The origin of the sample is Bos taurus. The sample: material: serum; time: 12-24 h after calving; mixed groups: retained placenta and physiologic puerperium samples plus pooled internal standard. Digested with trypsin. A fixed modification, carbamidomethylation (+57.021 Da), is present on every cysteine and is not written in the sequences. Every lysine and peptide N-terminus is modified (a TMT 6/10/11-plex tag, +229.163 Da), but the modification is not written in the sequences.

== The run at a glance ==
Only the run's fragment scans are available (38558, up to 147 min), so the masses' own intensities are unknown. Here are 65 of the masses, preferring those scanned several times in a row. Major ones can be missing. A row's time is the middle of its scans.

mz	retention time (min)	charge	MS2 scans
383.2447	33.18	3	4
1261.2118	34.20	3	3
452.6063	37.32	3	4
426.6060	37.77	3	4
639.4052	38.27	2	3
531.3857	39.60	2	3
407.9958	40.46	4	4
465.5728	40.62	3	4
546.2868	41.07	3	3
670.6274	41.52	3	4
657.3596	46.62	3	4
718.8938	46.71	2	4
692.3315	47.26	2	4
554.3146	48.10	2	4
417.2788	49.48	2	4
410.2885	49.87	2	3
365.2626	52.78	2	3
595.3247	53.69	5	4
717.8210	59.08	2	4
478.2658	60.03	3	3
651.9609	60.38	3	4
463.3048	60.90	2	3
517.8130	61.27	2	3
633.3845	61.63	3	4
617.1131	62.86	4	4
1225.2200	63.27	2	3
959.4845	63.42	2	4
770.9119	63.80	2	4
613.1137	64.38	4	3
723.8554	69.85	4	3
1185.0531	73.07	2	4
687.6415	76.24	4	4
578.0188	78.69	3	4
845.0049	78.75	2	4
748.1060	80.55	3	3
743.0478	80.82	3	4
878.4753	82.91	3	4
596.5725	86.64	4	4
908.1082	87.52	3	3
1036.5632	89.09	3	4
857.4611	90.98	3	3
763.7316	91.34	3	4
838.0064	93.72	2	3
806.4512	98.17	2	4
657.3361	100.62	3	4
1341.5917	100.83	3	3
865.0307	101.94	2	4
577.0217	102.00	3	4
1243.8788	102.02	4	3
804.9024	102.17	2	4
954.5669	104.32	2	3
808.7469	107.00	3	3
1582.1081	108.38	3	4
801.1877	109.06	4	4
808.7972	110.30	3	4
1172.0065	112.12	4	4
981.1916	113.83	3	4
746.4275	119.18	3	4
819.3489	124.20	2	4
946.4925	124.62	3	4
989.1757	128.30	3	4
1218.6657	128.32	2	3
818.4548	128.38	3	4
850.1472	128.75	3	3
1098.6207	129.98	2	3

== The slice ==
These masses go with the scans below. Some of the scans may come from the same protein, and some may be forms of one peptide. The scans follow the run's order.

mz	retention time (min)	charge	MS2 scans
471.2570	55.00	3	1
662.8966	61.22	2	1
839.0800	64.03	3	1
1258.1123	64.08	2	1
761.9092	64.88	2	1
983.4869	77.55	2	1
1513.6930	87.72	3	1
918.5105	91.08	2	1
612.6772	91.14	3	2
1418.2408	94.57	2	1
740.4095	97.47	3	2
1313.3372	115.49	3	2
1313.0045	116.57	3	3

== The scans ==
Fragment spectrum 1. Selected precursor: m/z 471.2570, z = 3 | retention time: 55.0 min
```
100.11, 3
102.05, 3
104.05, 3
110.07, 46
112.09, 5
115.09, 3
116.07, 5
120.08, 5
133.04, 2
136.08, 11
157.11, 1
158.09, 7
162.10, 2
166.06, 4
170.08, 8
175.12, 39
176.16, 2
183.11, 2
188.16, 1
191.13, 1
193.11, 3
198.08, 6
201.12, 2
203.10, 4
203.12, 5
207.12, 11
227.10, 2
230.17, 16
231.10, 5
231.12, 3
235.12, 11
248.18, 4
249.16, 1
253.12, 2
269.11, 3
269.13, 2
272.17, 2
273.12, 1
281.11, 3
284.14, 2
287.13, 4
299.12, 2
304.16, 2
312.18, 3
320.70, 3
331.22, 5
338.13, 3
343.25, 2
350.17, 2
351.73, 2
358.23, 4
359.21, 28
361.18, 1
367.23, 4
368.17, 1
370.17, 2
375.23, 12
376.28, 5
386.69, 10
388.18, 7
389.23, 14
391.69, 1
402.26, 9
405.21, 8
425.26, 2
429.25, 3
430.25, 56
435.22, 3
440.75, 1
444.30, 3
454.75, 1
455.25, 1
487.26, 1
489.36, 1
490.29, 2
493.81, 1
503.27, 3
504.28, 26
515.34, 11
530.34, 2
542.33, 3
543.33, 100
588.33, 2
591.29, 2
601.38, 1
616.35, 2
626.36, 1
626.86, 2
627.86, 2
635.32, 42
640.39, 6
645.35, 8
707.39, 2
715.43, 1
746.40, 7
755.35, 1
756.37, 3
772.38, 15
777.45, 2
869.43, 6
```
Fragment matches: y1 = 175.12; y2 = 304.16; y3 = 405.21; y4 = 504.28; y5 = 635.32; y6 = 772.38; y6^2 = 386.69; y7 = 869.43; y7^2 = 435.22; b1 = 359.21; b2 = 430.25; b3 = 543.33; b4 = 640.39; b5 = 777.45; b5^2 = 389.23; b6^2 = 454.75; y1-H2O = 157.11; y1-NH3 = 158.09; y2-NH3 = 287.13; y3-NH3 = 388.18; y6-NH3 = 755.35; a1 = 331.22; a2 = 402.26; a3 = 515.34; internal-VT-H2O = 183.11; internal-VT = 201.12; internal-TE-CO = 203.10; internal-MV-CO = 203.12; internal-PH-CO = 207.12; internal-TE = 231.10; internal-MV = 231.12; internal-PH = 235.12; internal-HM = 269.11; internal-HMV = 368.17; imm. E = 102.05; imm. M = 104.05; imm. H = 110.07; imm. R-NH3 = 112.09; tag ion = 230.17; b6^2 isotope = 455.25
Rank 1: EALPHMVTER (confident)

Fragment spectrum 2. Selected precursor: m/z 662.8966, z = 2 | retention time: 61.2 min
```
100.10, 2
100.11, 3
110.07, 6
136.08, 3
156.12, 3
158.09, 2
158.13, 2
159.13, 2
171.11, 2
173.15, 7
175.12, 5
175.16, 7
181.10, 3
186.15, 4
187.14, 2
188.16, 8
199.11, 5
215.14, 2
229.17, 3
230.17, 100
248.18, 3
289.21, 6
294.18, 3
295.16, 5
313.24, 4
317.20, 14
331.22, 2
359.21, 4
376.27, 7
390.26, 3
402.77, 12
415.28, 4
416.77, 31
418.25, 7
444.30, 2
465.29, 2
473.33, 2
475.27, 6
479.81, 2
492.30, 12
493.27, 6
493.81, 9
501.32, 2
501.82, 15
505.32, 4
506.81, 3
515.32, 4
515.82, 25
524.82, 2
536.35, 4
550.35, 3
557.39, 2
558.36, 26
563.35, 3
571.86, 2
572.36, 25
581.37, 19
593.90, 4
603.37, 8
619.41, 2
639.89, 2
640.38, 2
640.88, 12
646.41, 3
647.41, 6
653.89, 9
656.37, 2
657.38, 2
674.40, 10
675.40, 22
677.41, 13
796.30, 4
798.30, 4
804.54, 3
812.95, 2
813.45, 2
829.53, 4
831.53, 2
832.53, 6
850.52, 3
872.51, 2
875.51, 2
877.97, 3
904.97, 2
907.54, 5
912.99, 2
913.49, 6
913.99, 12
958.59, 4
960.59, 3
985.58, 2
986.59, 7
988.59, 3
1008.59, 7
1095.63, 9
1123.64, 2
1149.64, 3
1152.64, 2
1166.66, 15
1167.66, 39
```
Fragment matches: y2 = 295.16; y4 = 493.27; y5 = 850.52; y6 = 907.54; y7 = 1008.59; b1 = 317.20; b2 = 418.25; b3 = 475.27; b4 = 832.53; b4^2 = 416.77; b5^2 = 465.29; b6^2 = 515.82; b7^2 = 572.36; b6-H2O^2 = 506.81; b7-H2O^2 = 563.35; a1 = 289.21; a2 = 390.26; a4 = 804.54; precursor-H2O^2 = 653.89; imm. Y = 136.08; tag ion = 230.17
Rank 1: STGKPTLY (confident)

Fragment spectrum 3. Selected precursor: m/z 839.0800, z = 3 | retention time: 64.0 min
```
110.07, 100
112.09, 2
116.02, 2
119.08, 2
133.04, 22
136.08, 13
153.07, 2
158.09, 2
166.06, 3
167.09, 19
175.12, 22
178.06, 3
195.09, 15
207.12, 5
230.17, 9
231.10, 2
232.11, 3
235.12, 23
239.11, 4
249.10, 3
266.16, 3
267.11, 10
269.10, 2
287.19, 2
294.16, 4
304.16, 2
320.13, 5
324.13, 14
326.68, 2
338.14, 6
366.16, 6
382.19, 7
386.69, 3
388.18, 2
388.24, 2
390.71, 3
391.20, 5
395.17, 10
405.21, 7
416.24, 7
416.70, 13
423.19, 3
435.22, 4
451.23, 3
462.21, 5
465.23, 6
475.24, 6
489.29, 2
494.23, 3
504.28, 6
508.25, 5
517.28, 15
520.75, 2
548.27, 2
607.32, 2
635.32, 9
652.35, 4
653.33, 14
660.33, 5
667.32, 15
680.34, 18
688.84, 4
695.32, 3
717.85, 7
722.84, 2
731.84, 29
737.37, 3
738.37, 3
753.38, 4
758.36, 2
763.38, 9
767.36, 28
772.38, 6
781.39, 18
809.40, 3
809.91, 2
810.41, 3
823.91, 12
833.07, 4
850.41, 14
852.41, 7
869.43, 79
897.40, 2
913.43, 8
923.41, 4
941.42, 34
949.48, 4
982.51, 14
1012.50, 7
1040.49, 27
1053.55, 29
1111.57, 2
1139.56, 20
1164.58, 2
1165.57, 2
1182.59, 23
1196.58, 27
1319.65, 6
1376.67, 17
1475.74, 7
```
Against scan 1, this peptide measures about 1103.47 Da heavier. Recurring here: scan 1's y2, y3, y4, y5, y6, y6^2, y7 and y7^2.
Fragment matches: y1 = 175.12; y2 = 304.16; y3 = 405.21; y4 = 504.28; y5 = 635.32; y6 = 772.38; y6^2 = 386.69; y7 = 869.43; y7^2 = 435.22; y8 = 982.51; y9 = 1053.55; y10 = 1182.59; y11 = 1319.65; y11^2 = 660.33; y12 = 1376.67; y12^2 = 688.84; y13 = 1475.74; y13^2 = 738.37; b1 = 287.19; b2 = 416.24; b3 = 517.28; b4 = 680.34; b5 = 781.39; b6 = 941.42; b7 = 1040.49; b8 = 1139.56; b9 = 1196.58; b10^2 = 667.32; b11^2 = 731.84; b12^2 = 767.36; b13^2 = 823.91; y1-NH3 = 158.09; y3-NH3 = 388.18; y7-NH3 = 852.41; y10-H2O = 1164.58; y10-NH3 = 1165.57; b5-H2O = 763.38; b6-H2O = 923.41; b11-H2O^2 = 722.84; b12-H2O^2 = 758.36; a2 = 388.24; a3 = 489.29; a4 = 652.35; a6 = 913.43; a7 = 1012.50; a8 = 1111.57; precursor-H2O^3 = 833.07; internal-GH-CO = 167.09; internal-GH = 195.09; internal-PH-CO = 207.12; internal-ET = 231.10; internal-PH = 235.12; internal-HE-CO = 239.11; internal-HE-H2O = 249.10; internal-HE = 267.11; internal-VGH = 294.16; internal-HEA-H2O = 320.13; internal-GHE = 324.13; internal-HEA = 338.14; internal-PHM = 366.16; internal-GHEA = 395.17; internal-HEAL = 451.23; internal-PHMV = 465.23; internal-PHMVTE = 695.32; imm. H = 110.07; imm. R-NH3 = 112.09; imm. C(cam) = 133.04; imm. Y = 136.08; tag ion = 230.17
Rank 1: GETYTCVVGHEALPHMVTER (confident)

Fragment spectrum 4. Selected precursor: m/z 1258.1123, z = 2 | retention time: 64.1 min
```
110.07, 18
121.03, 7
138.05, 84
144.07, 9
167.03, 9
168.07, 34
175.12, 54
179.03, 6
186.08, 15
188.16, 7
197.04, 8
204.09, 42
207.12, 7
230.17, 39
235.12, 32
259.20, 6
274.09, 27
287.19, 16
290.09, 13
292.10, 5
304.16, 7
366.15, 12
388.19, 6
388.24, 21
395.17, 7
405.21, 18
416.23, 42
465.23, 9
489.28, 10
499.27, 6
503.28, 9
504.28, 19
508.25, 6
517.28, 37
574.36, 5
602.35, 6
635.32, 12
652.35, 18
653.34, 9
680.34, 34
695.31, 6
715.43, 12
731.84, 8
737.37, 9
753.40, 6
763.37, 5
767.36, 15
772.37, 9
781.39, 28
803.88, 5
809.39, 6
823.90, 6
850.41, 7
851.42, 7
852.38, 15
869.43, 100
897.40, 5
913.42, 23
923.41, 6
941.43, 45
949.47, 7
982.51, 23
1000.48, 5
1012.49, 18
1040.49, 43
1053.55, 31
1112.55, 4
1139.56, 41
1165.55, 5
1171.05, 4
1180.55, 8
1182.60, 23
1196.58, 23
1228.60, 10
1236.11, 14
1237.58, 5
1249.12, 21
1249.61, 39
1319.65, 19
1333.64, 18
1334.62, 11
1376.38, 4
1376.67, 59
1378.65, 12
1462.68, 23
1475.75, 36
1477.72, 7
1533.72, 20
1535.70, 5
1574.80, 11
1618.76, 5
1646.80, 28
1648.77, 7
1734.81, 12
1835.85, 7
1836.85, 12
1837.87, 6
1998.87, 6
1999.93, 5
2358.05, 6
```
The same neutral mass as scan 3, in a different charge state and at about the same time. The peaks in common include scan 3's y6, y7, y8, y9, y10, y11, y12 and y13.
Fragment matches: y1 = 175.12; y2 = 304.16; y3 = 405.21; y4 = 504.28; y5 = 635.32; y6 = 772.37; y7 = 869.43; y8 = 982.51; y9 = 1053.55; y10 = 1182.60; y11 = 1319.65; y12 = 1376.67; y13 = 1475.75; y14 = 1574.80; b1 = 287.19; b2 = 416.23; b3 = 517.28; b4 = 680.34; b5 = 781.39; b6 = 941.43; b7 = 1040.49; b8 = 1139.56; b9 = 1196.58; b10 = 1333.64; b11 = 1462.68; b11^2 = 731.84; b12 = 1533.72; b12^2 = 767.36; b13 = 1646.80; b13^2 = 823.90; b19^2 = 1171.05; y7-H2O = 851.42; b3-H2O = 499.27; b5-H2O = 763.37; b6-H2O = 923.41; a1 = 259.20; a2 = 388.24; a3 = 489.28; a4 = 652.35; a5 = 753.40; a6 = 913.42; a7 = 1012.49; precursor-NH3^2 = 1249.61; internal-PH-CO = 207.12; internal-PH = 235.12; internal-GHEA = 395.17; internal-PHMV = 465.23; internal-PHMVTE = 695.31; imm. H = 110.07; tag ion = 230.17
Rank 1: GETYTCVVGHEALPHMVTER (confident)

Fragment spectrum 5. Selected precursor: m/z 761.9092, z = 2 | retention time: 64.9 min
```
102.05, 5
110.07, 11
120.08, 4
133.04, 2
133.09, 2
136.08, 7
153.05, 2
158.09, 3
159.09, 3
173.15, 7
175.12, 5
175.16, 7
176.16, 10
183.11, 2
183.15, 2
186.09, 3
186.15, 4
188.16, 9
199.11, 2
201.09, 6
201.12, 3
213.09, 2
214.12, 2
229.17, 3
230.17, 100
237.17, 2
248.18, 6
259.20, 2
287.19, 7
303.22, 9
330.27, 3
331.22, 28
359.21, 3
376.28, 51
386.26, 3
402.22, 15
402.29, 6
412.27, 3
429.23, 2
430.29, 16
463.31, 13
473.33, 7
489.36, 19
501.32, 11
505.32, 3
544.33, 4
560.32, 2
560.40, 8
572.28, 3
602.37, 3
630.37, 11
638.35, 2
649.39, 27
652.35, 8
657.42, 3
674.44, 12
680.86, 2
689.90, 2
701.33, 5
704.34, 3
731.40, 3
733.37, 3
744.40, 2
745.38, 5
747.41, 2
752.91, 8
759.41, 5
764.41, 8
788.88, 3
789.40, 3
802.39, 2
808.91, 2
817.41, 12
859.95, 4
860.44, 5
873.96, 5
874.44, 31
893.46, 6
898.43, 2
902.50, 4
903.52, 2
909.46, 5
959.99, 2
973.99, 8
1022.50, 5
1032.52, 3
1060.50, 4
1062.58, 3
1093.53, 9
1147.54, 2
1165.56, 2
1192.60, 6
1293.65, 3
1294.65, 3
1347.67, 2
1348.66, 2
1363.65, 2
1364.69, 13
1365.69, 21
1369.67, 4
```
Fragment matches: y1 = 376.28; y2 = 463.31; y3 = 649.39; y4 = 764.41; y5 = 893.46; y6 = 1022.50; y7 = 1093.53; y8 = 1192.60; b1 = 331.22; b2 = 430.29; b3 = 501.32; b4 = 630.37; b5 = 759.41; b6 = 874.44; b8 = 1147.54; b2-H2O = 412.27; a1 = 303.22; a2 = 402.29; a3 = 473.33; a4 = 602.37; precursor-H2O^2 = 752.91; imm. E = 102.05; imm. W = 159.09; tag ion = 230.17
Rank 1: TVAEEDWSK (confident)

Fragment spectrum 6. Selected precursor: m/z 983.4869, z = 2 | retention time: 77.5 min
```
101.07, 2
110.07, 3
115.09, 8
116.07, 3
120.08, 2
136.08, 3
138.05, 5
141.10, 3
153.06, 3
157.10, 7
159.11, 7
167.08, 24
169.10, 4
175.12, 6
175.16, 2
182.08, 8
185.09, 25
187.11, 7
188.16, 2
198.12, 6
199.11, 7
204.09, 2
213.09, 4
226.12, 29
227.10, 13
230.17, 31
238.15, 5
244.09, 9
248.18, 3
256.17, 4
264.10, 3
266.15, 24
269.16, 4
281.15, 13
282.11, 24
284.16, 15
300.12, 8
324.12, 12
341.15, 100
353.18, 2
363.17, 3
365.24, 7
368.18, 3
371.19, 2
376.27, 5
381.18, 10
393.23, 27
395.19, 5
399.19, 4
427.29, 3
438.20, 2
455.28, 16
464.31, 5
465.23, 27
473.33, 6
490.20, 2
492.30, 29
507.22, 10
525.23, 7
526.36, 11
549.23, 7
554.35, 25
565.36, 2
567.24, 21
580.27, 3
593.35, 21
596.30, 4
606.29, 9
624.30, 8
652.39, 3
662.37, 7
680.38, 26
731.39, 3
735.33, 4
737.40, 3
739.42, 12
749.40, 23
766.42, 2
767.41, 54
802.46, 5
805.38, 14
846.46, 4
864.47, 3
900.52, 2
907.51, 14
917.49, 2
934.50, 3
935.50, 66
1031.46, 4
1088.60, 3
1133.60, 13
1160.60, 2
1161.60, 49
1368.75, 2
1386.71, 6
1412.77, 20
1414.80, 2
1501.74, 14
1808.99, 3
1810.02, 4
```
Fragment matches: y1 = 182.08; y2 = 281.15; y3 = 368.18; y4 = 465.23; y5 = 580.27; y7 = 805.38; y9 = 1031.46; b1 = 393.23; b2 = 492.30; b3 = 593.35; b4 = 680.38; b5 = 767.41; b6 = 864.47; b7 = 935.50; b9 = 1161.60; b11 = 1386.71; b12 = 1501.74; b4-H2O = 662.37; b5-H2O = 749.40; b6-H2O = 846.46; b7-H2O = 917.49; a1 = 365.24; a2 = 464.31; a3 = 565.36; a4 = 652.39; a5 = 739.42; a7 = 907.51; a9 = 1133.60; internal-PAP = 266.15; internal-DPS-H2O = 282.11; internal-PSV = 284.16; internal-DPS = 300.12; internal-PQD = 341.15; internal-SPAP = 353.18; internal-PAPE = 395.19; internal-DPSV = 399.19; internal-PQDP = 438.20; internal-PQDPS = 525.23; internal-PEPQD = 567.24; internal-PQDPSV = 624.30; imm. Q = 101.07; imm. Y = 136.08; tag ion = 230.17
Rank 1: YVTSSPAPEPQDPSVY (confident)

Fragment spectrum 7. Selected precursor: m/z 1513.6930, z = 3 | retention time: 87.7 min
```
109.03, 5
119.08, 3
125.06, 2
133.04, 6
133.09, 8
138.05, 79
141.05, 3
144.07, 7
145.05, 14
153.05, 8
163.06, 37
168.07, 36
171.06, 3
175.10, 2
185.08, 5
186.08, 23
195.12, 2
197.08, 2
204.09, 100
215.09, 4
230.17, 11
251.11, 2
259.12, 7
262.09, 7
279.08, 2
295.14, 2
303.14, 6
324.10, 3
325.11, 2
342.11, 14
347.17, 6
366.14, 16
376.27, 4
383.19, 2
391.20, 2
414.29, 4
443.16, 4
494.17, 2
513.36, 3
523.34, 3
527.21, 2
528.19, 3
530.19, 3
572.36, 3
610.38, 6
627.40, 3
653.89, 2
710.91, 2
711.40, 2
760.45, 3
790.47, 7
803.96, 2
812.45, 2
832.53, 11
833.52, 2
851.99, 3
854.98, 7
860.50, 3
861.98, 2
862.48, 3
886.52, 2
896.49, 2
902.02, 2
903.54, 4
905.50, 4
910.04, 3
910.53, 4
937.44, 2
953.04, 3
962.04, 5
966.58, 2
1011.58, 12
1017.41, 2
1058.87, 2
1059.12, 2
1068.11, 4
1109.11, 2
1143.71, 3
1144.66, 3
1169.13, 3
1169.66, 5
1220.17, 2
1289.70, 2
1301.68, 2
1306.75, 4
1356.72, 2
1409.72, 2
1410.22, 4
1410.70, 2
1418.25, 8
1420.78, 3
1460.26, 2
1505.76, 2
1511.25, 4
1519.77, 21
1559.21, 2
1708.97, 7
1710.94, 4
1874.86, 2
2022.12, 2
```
Fragment matches: y2 = 342.11; y3 = 443.16; y4 = 530.19; y9 = 1017.41; b4 = 832.53; b7 = 1143.71; b7^2 = 572.36; b8^2 = 653.89; b9^2 = 710.91; b10^2 = 760.45; b11^2 = 803.96; b12^2 = 860.50; b13^2 = 910.04; b14^2 = 966.58; y2-H2O = 324.10; b12-NH3^2 = 851.99; b18-H2O^2 = 1144.66; ox HexNAc fragment = 138.05; ox HexNAc fragment = 144.07; ox HexNAc-2H2O = 168.07; ox HexNAc-H2O = 186.08; ox HexNAc = 204.09; ox HexHexNAc = 366.14; ox Hex2HexNAc = 528.19; Y0^2 = 1418.25; Y1^2 = 1519.77; internal-TC = 262.09; internal-LYN = 391.20; imm. C(cam) = 133.04; tag ion = 230.17; b13^2 isotope = 910.53
Rank 1: STGKPTLYN(+1702.58)VSLVLSDTASTCY at M+1 (fairly confident)

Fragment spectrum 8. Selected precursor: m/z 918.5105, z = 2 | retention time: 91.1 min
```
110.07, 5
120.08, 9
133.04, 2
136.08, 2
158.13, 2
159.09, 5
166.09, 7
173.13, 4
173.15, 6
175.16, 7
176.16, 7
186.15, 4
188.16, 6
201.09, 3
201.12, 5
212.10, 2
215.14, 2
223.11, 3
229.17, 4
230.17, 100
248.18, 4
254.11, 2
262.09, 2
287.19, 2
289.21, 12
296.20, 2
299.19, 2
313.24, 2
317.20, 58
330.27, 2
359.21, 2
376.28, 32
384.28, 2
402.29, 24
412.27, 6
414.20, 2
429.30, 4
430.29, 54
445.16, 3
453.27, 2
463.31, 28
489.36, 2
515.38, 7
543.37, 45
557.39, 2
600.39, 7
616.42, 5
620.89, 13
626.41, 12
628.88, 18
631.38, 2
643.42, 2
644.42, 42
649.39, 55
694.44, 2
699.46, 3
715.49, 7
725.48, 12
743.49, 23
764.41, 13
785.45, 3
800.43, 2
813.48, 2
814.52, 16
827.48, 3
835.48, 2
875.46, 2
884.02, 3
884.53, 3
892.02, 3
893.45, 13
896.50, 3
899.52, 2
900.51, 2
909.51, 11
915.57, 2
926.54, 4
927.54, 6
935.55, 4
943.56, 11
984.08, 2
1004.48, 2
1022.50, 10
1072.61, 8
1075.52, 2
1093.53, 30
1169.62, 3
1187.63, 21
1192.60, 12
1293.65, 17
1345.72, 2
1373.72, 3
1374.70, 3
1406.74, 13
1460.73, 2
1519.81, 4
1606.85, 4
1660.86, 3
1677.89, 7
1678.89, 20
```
Relative to scan 5, the neutral mass is about 313.20 Da heavier. Recurring here: scan 5's y1, y2, y3, y4, y5, y6, y7 and y8. Shifted by that mass: that scan's b1 to 644.42 (b4 here), b2 to 743.49 (b5 here), b3 to 814.52 (b6 here), b4 to 943.56 (b7 here), b5 to 1072.61 (b8 here).
Fragment matches: y1 = 376.28; y2 = 463.31; y3 = 649.39; y4 = 764.41; y5 = 893.45; y6 = 1022.50; y7 = 1093.53; y8 = 1192.60; y9 = 1293.65; y10 = 1406.74; y11 = 1519.81; b1 = 317.20; b2 = 430.29; b3 = 543.37; b4 = 644.42; b5 = 743.49; b6 = 814.52; b7 = 943.56; b8 = 1072.61; b9 = 1187.63; b10 = 1373.72; y3-H2O = 631.38; y6-H2O = 1004.48; y7-H2O = 1075.52; b2-H2O = 412.27; b4-H2O = 626.41; b5-H2O = 725.48; b9-H2O = 1169.62; a1 = 289.21; a2 = 402.29; a3 = 515.38; a4 = 616.42; a5 = 715.49; a7 = 915.57; a10 = 1345.72; precursor-H2O^2 = 909.51; internal-TV-CO = 173.13; internal-AE = 201.09; internal-TV = 201.12; internal-LT = 215.14; internal-AEED = 445.16; imm. W = 159.09; tag ion = 230.17
Rank 1: SILTVAEEDWSK (confident)

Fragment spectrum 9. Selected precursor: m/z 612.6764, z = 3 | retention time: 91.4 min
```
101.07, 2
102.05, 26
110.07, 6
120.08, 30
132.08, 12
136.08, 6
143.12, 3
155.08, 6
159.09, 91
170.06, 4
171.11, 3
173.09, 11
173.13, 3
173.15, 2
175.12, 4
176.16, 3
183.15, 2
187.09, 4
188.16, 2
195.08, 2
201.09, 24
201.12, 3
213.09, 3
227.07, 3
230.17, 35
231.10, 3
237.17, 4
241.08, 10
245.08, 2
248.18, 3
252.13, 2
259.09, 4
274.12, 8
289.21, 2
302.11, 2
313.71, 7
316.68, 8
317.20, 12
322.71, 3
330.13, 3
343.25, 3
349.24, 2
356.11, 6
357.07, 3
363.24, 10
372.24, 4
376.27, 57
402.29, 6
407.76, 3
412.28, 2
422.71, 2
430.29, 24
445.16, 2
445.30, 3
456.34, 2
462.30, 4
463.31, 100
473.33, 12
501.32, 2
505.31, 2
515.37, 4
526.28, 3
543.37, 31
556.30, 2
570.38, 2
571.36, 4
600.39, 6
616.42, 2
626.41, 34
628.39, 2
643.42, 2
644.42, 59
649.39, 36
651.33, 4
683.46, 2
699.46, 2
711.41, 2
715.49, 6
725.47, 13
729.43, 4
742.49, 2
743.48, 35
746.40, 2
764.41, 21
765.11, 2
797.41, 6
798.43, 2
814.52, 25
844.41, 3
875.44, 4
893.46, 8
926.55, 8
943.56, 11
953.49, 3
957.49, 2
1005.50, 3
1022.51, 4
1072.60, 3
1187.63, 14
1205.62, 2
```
Same neutral mass as scan 8, at another charge and at about the same time. Shared peaks include that scan's b7, b8, b9, y1, y2, y3, y4 and y5.
Fragment matches: y1 = 376.27; y2 = 463.31; y3 = 649.39; y4 = 764.41; y5 = 893.46; b1 = 317.20; b2 = 430.29; b3 = 543.37; b4 = 644.42; b5 = 743.48; b6 = 814.52; b7 = 943.56; b8 = 1072.60; b9 = 1187.63; y2-H2O = 445.30; y3-NH3^2 = 316.68; y4-H2O = 746.40; y5-H2O = 875.44; b2-H2O = 412.28; b4-H2O = 626.41; b5-H2O = 725.47; a1 = 289.21; a2 = 402.29; a3 = 515.37; a4 = 616.42; a5 = 715.49; internal-VA-CO = 143.12; internal-VA = 171.11; internal-AE-CO = 173.09; internal-TV-CO = 173.13; internal-AE = 201.09; internal-TV = 201.12; internal-ED-H2O = 227.07; internal-EE-CO = 231.10; internal-EE-H2O = 241.08; internal-ED = 245.08; internal-EE = 259.09; internal-WS = 274.12; internal-DW = 302.11; internal-AEE = 330.13; internal-AEED = 445.16; imm. E = 102.05; imm. W = 159.09; tag ion = 230.17
Rank 1: SILTVAEEDWSK (confident)

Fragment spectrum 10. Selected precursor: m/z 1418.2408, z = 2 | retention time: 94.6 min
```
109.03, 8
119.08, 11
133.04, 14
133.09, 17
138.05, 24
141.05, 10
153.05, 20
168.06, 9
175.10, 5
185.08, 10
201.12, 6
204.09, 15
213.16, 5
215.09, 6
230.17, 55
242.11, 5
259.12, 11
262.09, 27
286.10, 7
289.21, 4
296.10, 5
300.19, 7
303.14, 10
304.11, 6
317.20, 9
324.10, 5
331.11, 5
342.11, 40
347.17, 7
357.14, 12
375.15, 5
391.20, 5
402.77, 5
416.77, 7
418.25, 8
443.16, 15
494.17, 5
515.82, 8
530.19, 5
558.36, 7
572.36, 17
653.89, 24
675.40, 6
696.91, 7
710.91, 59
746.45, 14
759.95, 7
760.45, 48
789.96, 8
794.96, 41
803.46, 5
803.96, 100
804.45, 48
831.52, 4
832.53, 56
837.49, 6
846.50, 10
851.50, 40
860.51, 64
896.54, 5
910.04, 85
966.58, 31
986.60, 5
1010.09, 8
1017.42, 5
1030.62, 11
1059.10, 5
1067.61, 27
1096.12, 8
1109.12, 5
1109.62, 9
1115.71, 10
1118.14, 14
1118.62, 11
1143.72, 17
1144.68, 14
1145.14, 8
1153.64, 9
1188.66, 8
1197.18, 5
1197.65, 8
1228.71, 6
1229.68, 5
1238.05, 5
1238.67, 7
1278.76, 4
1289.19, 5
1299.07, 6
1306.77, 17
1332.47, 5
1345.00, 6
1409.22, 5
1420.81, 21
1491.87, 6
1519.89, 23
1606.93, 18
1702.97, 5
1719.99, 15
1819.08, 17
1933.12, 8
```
Compared with scan 2, the neutral mass is about 1510.69 Da heavier. Recurring here: scan 2's b1, b2 and b4.
Fragment matches: y2 = 342.11; y3 = 443.16; y4 = 530.19; y9 = 1017.42; b1 = 317.20; b2 = 418.25; b4 = 832.53; b6 = 1030.62; b7 = 1143.72; b8 = 1306.77; b9 = 1420.81; b10 = 1519.89; b11 = 1606.93; b11^2 = 803.96; b12 = 1719.99; b12^2 = 860.51; b13 = 1819.08; b13^2 = 910.04; b14^2 = 966.58; b15^2 = 1010.09; b16^2 = 1067.61; b17^2 = 1118.14; b18^2 = 1153.64; b19^2 = 1197.18; y2-H2O = 324.10; b11-H2O^2 = 794.96; b12-NH3 = 1702.97; b12-H2O^2 = 851.50; b16-NH3^2 = 1059.10; b17-H2O^2 = 1109.12; b17-NH3^2 = 1109.62; b18-NH3^2 = 1145.14; b19-NH3^2 = 1188.66; b20-H2O^2 = 1238.67; a1 = 289.21; precursor-H2O^2 = 1409.22; internal-SL = 201.12; internal-LV = 213.16; internal-TC = 262.09; internal-SDT-H2O = 286.10; internal-VSL = 300.19; internal-SDT = 304.11; internal-SDTA = 375.15; internal-LYN = 391.20; imm. C(cam) = 133.04; tag ion = 230.17
Rank 1: STGKPTLYNVSLVLSDTASTCY (confident)

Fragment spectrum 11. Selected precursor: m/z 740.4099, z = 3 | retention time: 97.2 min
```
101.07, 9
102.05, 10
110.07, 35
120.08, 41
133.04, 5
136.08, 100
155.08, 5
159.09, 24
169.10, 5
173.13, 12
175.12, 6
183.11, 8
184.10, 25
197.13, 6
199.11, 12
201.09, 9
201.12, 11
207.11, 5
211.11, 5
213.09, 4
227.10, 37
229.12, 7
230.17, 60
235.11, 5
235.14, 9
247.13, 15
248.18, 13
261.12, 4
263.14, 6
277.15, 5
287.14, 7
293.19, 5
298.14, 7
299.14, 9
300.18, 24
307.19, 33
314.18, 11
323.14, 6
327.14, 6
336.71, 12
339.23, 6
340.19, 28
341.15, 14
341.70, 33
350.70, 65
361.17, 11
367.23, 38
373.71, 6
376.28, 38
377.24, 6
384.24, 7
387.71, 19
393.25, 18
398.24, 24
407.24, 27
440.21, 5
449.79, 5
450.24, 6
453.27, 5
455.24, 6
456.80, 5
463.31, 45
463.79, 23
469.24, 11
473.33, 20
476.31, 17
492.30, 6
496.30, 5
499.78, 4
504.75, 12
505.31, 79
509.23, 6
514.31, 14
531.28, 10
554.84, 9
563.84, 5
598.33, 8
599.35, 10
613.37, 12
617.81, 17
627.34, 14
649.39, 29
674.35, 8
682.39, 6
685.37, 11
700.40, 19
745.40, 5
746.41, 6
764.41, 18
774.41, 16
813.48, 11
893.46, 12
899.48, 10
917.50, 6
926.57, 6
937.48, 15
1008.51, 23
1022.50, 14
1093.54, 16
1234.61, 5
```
Against scan 9, this peptide measures about 383.20 Da heavier. The peaks in common include that scan's y1, y2, y3, y4 and y5. Moved by the same mass: scan 9's b1 to 700.40 (b4 here), b2 to 813.48 (b5 here), b3 to 926.57 (b6 here).
Fragment matches: y1 = 376.28; y2 = 463.31; y3 = 649.39; y4 = 764.41; y5 = 893.46; y6 = 1022.50; y7 = 1093.54; b1 = 377.24; b2 = 476.31; b3 = 613.37; b3^2 = 307.19; b4 = 700.40; b4^2 = 350.70; b5 = 813.48; b5^2 = 407.24; b6 = 926.57; b6^2 = 463.79; b7^2 = 514.31; b8^2 = 563.84; y4-H2O = 746.41; b4-H2O = 682.39; b4-H2O^2 = 341.70; b5-H2O^2 = 398.24; b7-H2O^2 = 505.31; b8-H2O^2 = 554.84; internal-SI-CO = 173.13; internal-SI-H2O = 183.11; internal-AE = 201.09; internal-SI = 201.12; imm. E = 102.05; imm. H = 110.07; imm. F = 120.08; imm. W = 159.09; tag ion = 230.17
Rank 1: FVHSILTVAEEDWSK (confident)

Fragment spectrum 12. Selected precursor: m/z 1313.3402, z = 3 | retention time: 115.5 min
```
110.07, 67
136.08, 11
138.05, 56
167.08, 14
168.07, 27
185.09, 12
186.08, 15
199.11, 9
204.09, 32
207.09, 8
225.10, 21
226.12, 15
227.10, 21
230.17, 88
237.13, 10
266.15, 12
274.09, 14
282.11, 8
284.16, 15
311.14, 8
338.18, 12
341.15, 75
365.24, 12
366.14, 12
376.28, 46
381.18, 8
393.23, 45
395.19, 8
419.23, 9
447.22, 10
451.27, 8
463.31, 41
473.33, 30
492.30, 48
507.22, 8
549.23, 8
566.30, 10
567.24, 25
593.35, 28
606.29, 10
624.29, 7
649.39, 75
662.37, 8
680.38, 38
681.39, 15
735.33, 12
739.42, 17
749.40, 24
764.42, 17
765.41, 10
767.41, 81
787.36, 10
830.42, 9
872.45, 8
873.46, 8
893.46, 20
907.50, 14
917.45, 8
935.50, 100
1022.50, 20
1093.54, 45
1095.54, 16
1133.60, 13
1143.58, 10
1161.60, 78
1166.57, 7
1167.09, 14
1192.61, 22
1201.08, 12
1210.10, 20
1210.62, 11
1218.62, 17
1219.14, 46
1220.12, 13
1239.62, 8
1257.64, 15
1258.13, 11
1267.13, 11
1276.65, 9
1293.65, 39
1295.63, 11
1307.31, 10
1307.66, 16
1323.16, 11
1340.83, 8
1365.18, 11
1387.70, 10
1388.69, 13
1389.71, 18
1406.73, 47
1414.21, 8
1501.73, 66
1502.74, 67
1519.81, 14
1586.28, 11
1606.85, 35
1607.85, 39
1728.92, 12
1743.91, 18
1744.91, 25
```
Fragment matches: y1 = 376.28; y2 = 463.31; y3 = 649.39; y4 = 764.42; y5 = 893.46; y6 = 1022.50; y7 = 1093.54; y8 = 1192.61; y9 = 1293.65; y10 = 1406.73; y11 = 1519.81; y12 = 1606.85; y13 = 1743.91; y13^2 = 872.45; y22^2 = 1388.69; b1 = 393.23; b2 = 492.30; b3 = 593.35; b4 = 680.38; b5 = 767.41; b7 = 935.50; b9 = 1161.60; b12 = 1501.73; y10-NH3 = 1389.71; y20-H2O^2 = 1267.13; b4-H2O = 662.37; b5-H2O = 749.40; b9-H2O = 1143.58; b20-NH3^2 = 1201.08; b24-NH3^2 = 1414.21; a1 = 365.24; a5 = 739.42; a7 = 907.50; a9 = 1133.60; precursor-NH3^3 = 1307.31; internal-SP-H2O = 167.08; internal-SP = 185.09; internal-PE-CO = 199.11; internal-HS-H2O = 207.09; internal-HS = 225.10; internal-PQ = 226.12; internal-PE = 227.10; internal-VH = 237.13; internal-PAP = 266.15; internal-PSV = 284.16; internal-YF = 311.14; internal-HSI = 338.18; internal-PQD = 341.15; internal-PAPE = 395.19; internal-PSVY = 447.22; internal-HSIL = 451.27; internal-PEPQD = 567.24; internal-PQDPSV = 624.29; imm. H = 110.07; imm. Y = 136.08; tag ion = 230.17; b12 isotope = 1502.74; y12 isotope = 1607.85; y13 isotope = 1744.91
Rank 1: YVTSSPAPEPQDPSVYFVHSILTVAEEDWSK at M+1 (leaning) or YVTSSPAPEPQ(+0.98)DPSVYFVHSILTVAEEDWSK (doubtful)
Either deamidation, or the instrument picked a heavier isotope.

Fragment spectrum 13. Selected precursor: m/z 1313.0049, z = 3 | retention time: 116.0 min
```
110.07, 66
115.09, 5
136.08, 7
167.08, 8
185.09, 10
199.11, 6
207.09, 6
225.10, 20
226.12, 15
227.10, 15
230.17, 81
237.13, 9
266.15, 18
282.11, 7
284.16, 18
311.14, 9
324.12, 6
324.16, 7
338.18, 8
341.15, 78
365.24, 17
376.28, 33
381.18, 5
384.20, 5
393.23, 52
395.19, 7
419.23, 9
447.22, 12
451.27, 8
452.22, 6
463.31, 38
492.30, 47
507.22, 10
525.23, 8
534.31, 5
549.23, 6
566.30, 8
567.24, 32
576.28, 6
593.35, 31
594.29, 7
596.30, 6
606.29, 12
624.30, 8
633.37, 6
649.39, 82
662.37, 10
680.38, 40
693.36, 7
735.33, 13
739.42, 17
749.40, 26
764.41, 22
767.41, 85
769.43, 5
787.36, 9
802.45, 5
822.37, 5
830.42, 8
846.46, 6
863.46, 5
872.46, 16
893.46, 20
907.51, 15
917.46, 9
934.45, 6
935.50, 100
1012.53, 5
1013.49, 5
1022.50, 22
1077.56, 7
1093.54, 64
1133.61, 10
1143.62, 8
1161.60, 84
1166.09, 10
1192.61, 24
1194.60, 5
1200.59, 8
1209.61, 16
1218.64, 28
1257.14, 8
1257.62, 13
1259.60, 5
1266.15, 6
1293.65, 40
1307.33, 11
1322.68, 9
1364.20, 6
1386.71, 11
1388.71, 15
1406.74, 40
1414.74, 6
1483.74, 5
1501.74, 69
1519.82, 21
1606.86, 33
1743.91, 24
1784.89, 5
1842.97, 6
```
Compared with scan 11, this peptide measures about 1717.78 Da heavier. Shared peaks include scan 11's y1, y2, y3, y4, y5, y6 and y7. Shifted by that mass, divided by the ion's charge: scan 11's b3^2 to 1166.09 (b19^2 here), b6^2 to 1322.68 (b22^2 here).
Fragment matches: y1 = 376.28; y2 = 463.31; y3 = 649.39; y4 = 764.41; y5 = 893.46; y6 = 1022.50; y7 = 1093.54; y8 = 1192.61; y9 = 1293.65; y10 = 1406.74; y11 = 1519.82; y12 = 1606.86; y13 = 1743.91; y13^2 = 872.46; y14 = 1842.97; y19^2 = 1218.64; y22^2 = 1388.71; b1 = 393.23; b2 = 492.30; b3 = 593.35; b4 = 680.38; b5 = 767.41; b7 = 935.50; b9 = 1161.60; b11 = 1386.71; b12 = 1501.74; b15 = 1784.89; b19^2 = 1166.09; b22^2 = 1322.68; y13-H2O^2 = 863.46; b4-H2O = 662.37; b5-H2O = 749.40; b6-H2O = 846.46; b12-H2O = 1483.74; b20-H2O^2 = 1200.59; b21-H2O^2 = 1257.14; b21-NH3^2 = 1257.62; b23-H2O^2 = 1364.20; a1 = 365.24; a5 = 739.42; a7 = 907.51; a9 = 1133.61; precursor-NH3^3 = 1307.33; internal-SP-H2O = 167.08; internal-SP = 185.09; internal-PE-CO = 199.11; internal-HS-H2O = 207.09; internal-HS = 225.10; internal-PQ = 226.12; internal-PE = 227.10; internal-VH = 237.13; internal-PAP = 266.15; internal-PSV = 284.16; internal-YF = 311.14; internal-HSI = 338.18; internal-PQD = 341.15; internal-FVH = 384.20; internal-PAPE = 395.19; internal-PSVY = 447.22; internal-HSIL = 451.27; internal-PQDPS = 525.23; internal-PEPQD = 567.24; internal-PSVYF = 594.29; internal-PQDPSV = 624.30; internal-PSVYFV = 693.36; imm. H = 110.07; imm. Y = 136.08; tag ion = 230.17
Rank 1: YVTSSPAPEPQDPSVYFVHSILTVAEEDWSK (confident)

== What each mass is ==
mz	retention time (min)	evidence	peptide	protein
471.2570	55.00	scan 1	EALPHMVTER	Ig mu chain C region (A0A3Q1M032)
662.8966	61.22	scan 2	STGKPTLY	Ig mu chain C region (A0A3Q1M032)
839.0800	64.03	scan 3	GETYTCVVGHEALPHMVTER	Ig mu chain C region (A0A3Q1M032)
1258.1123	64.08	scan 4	GETYTCVVGHEALPHMVTER	Ig mu chain C region (A0A3Q1M032)
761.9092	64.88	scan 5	TVAEEDWSK	Ig mu chain C region (A0A3Q1M032)
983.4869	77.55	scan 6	YVTSSPAPEPQDPSVY	Ig mu chain C region (A0A3Q1M032)
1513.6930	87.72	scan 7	STGKPTLYN(+1702.58)VSLVLSDTASTCY at M+1	Ig mu chain C region (A0A3Q1M032)
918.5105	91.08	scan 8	SILTVAEEDWSK	Ig mu chain C region (A0A3Q1M032)
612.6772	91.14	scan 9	SILTVAEEDWSK	Ig mu chain C region (A0A3Q1M032)
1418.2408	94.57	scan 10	STGKPTLYNVSLVLSDTASTCY	Ig mu chain C region (A0A3Q1M032)
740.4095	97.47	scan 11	FVHSILTVAEEDWSK	Ig mu chain C region (A0A3Q1M032)
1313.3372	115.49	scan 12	YVTSSPAPEPQDPSVYFVHSILTVAEEDWSK at M+1 (uncertain)	Ig mu chain C region (A0A3Q1M032)
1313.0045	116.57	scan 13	YVTSSPAPEPQDPSVYFVHSILTVAEEDWSK	Ig mu chain C region (A0A3Q1M032)

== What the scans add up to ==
- Scans 1, 2, 3, 4, 5, 6, 7, 8, 9, 10, 11, 12 and 13: 9 peptides of Ig mu chain C region (A0A3Q1M032). These scans cover residues 427-477 and 482-503 of its 503 residues.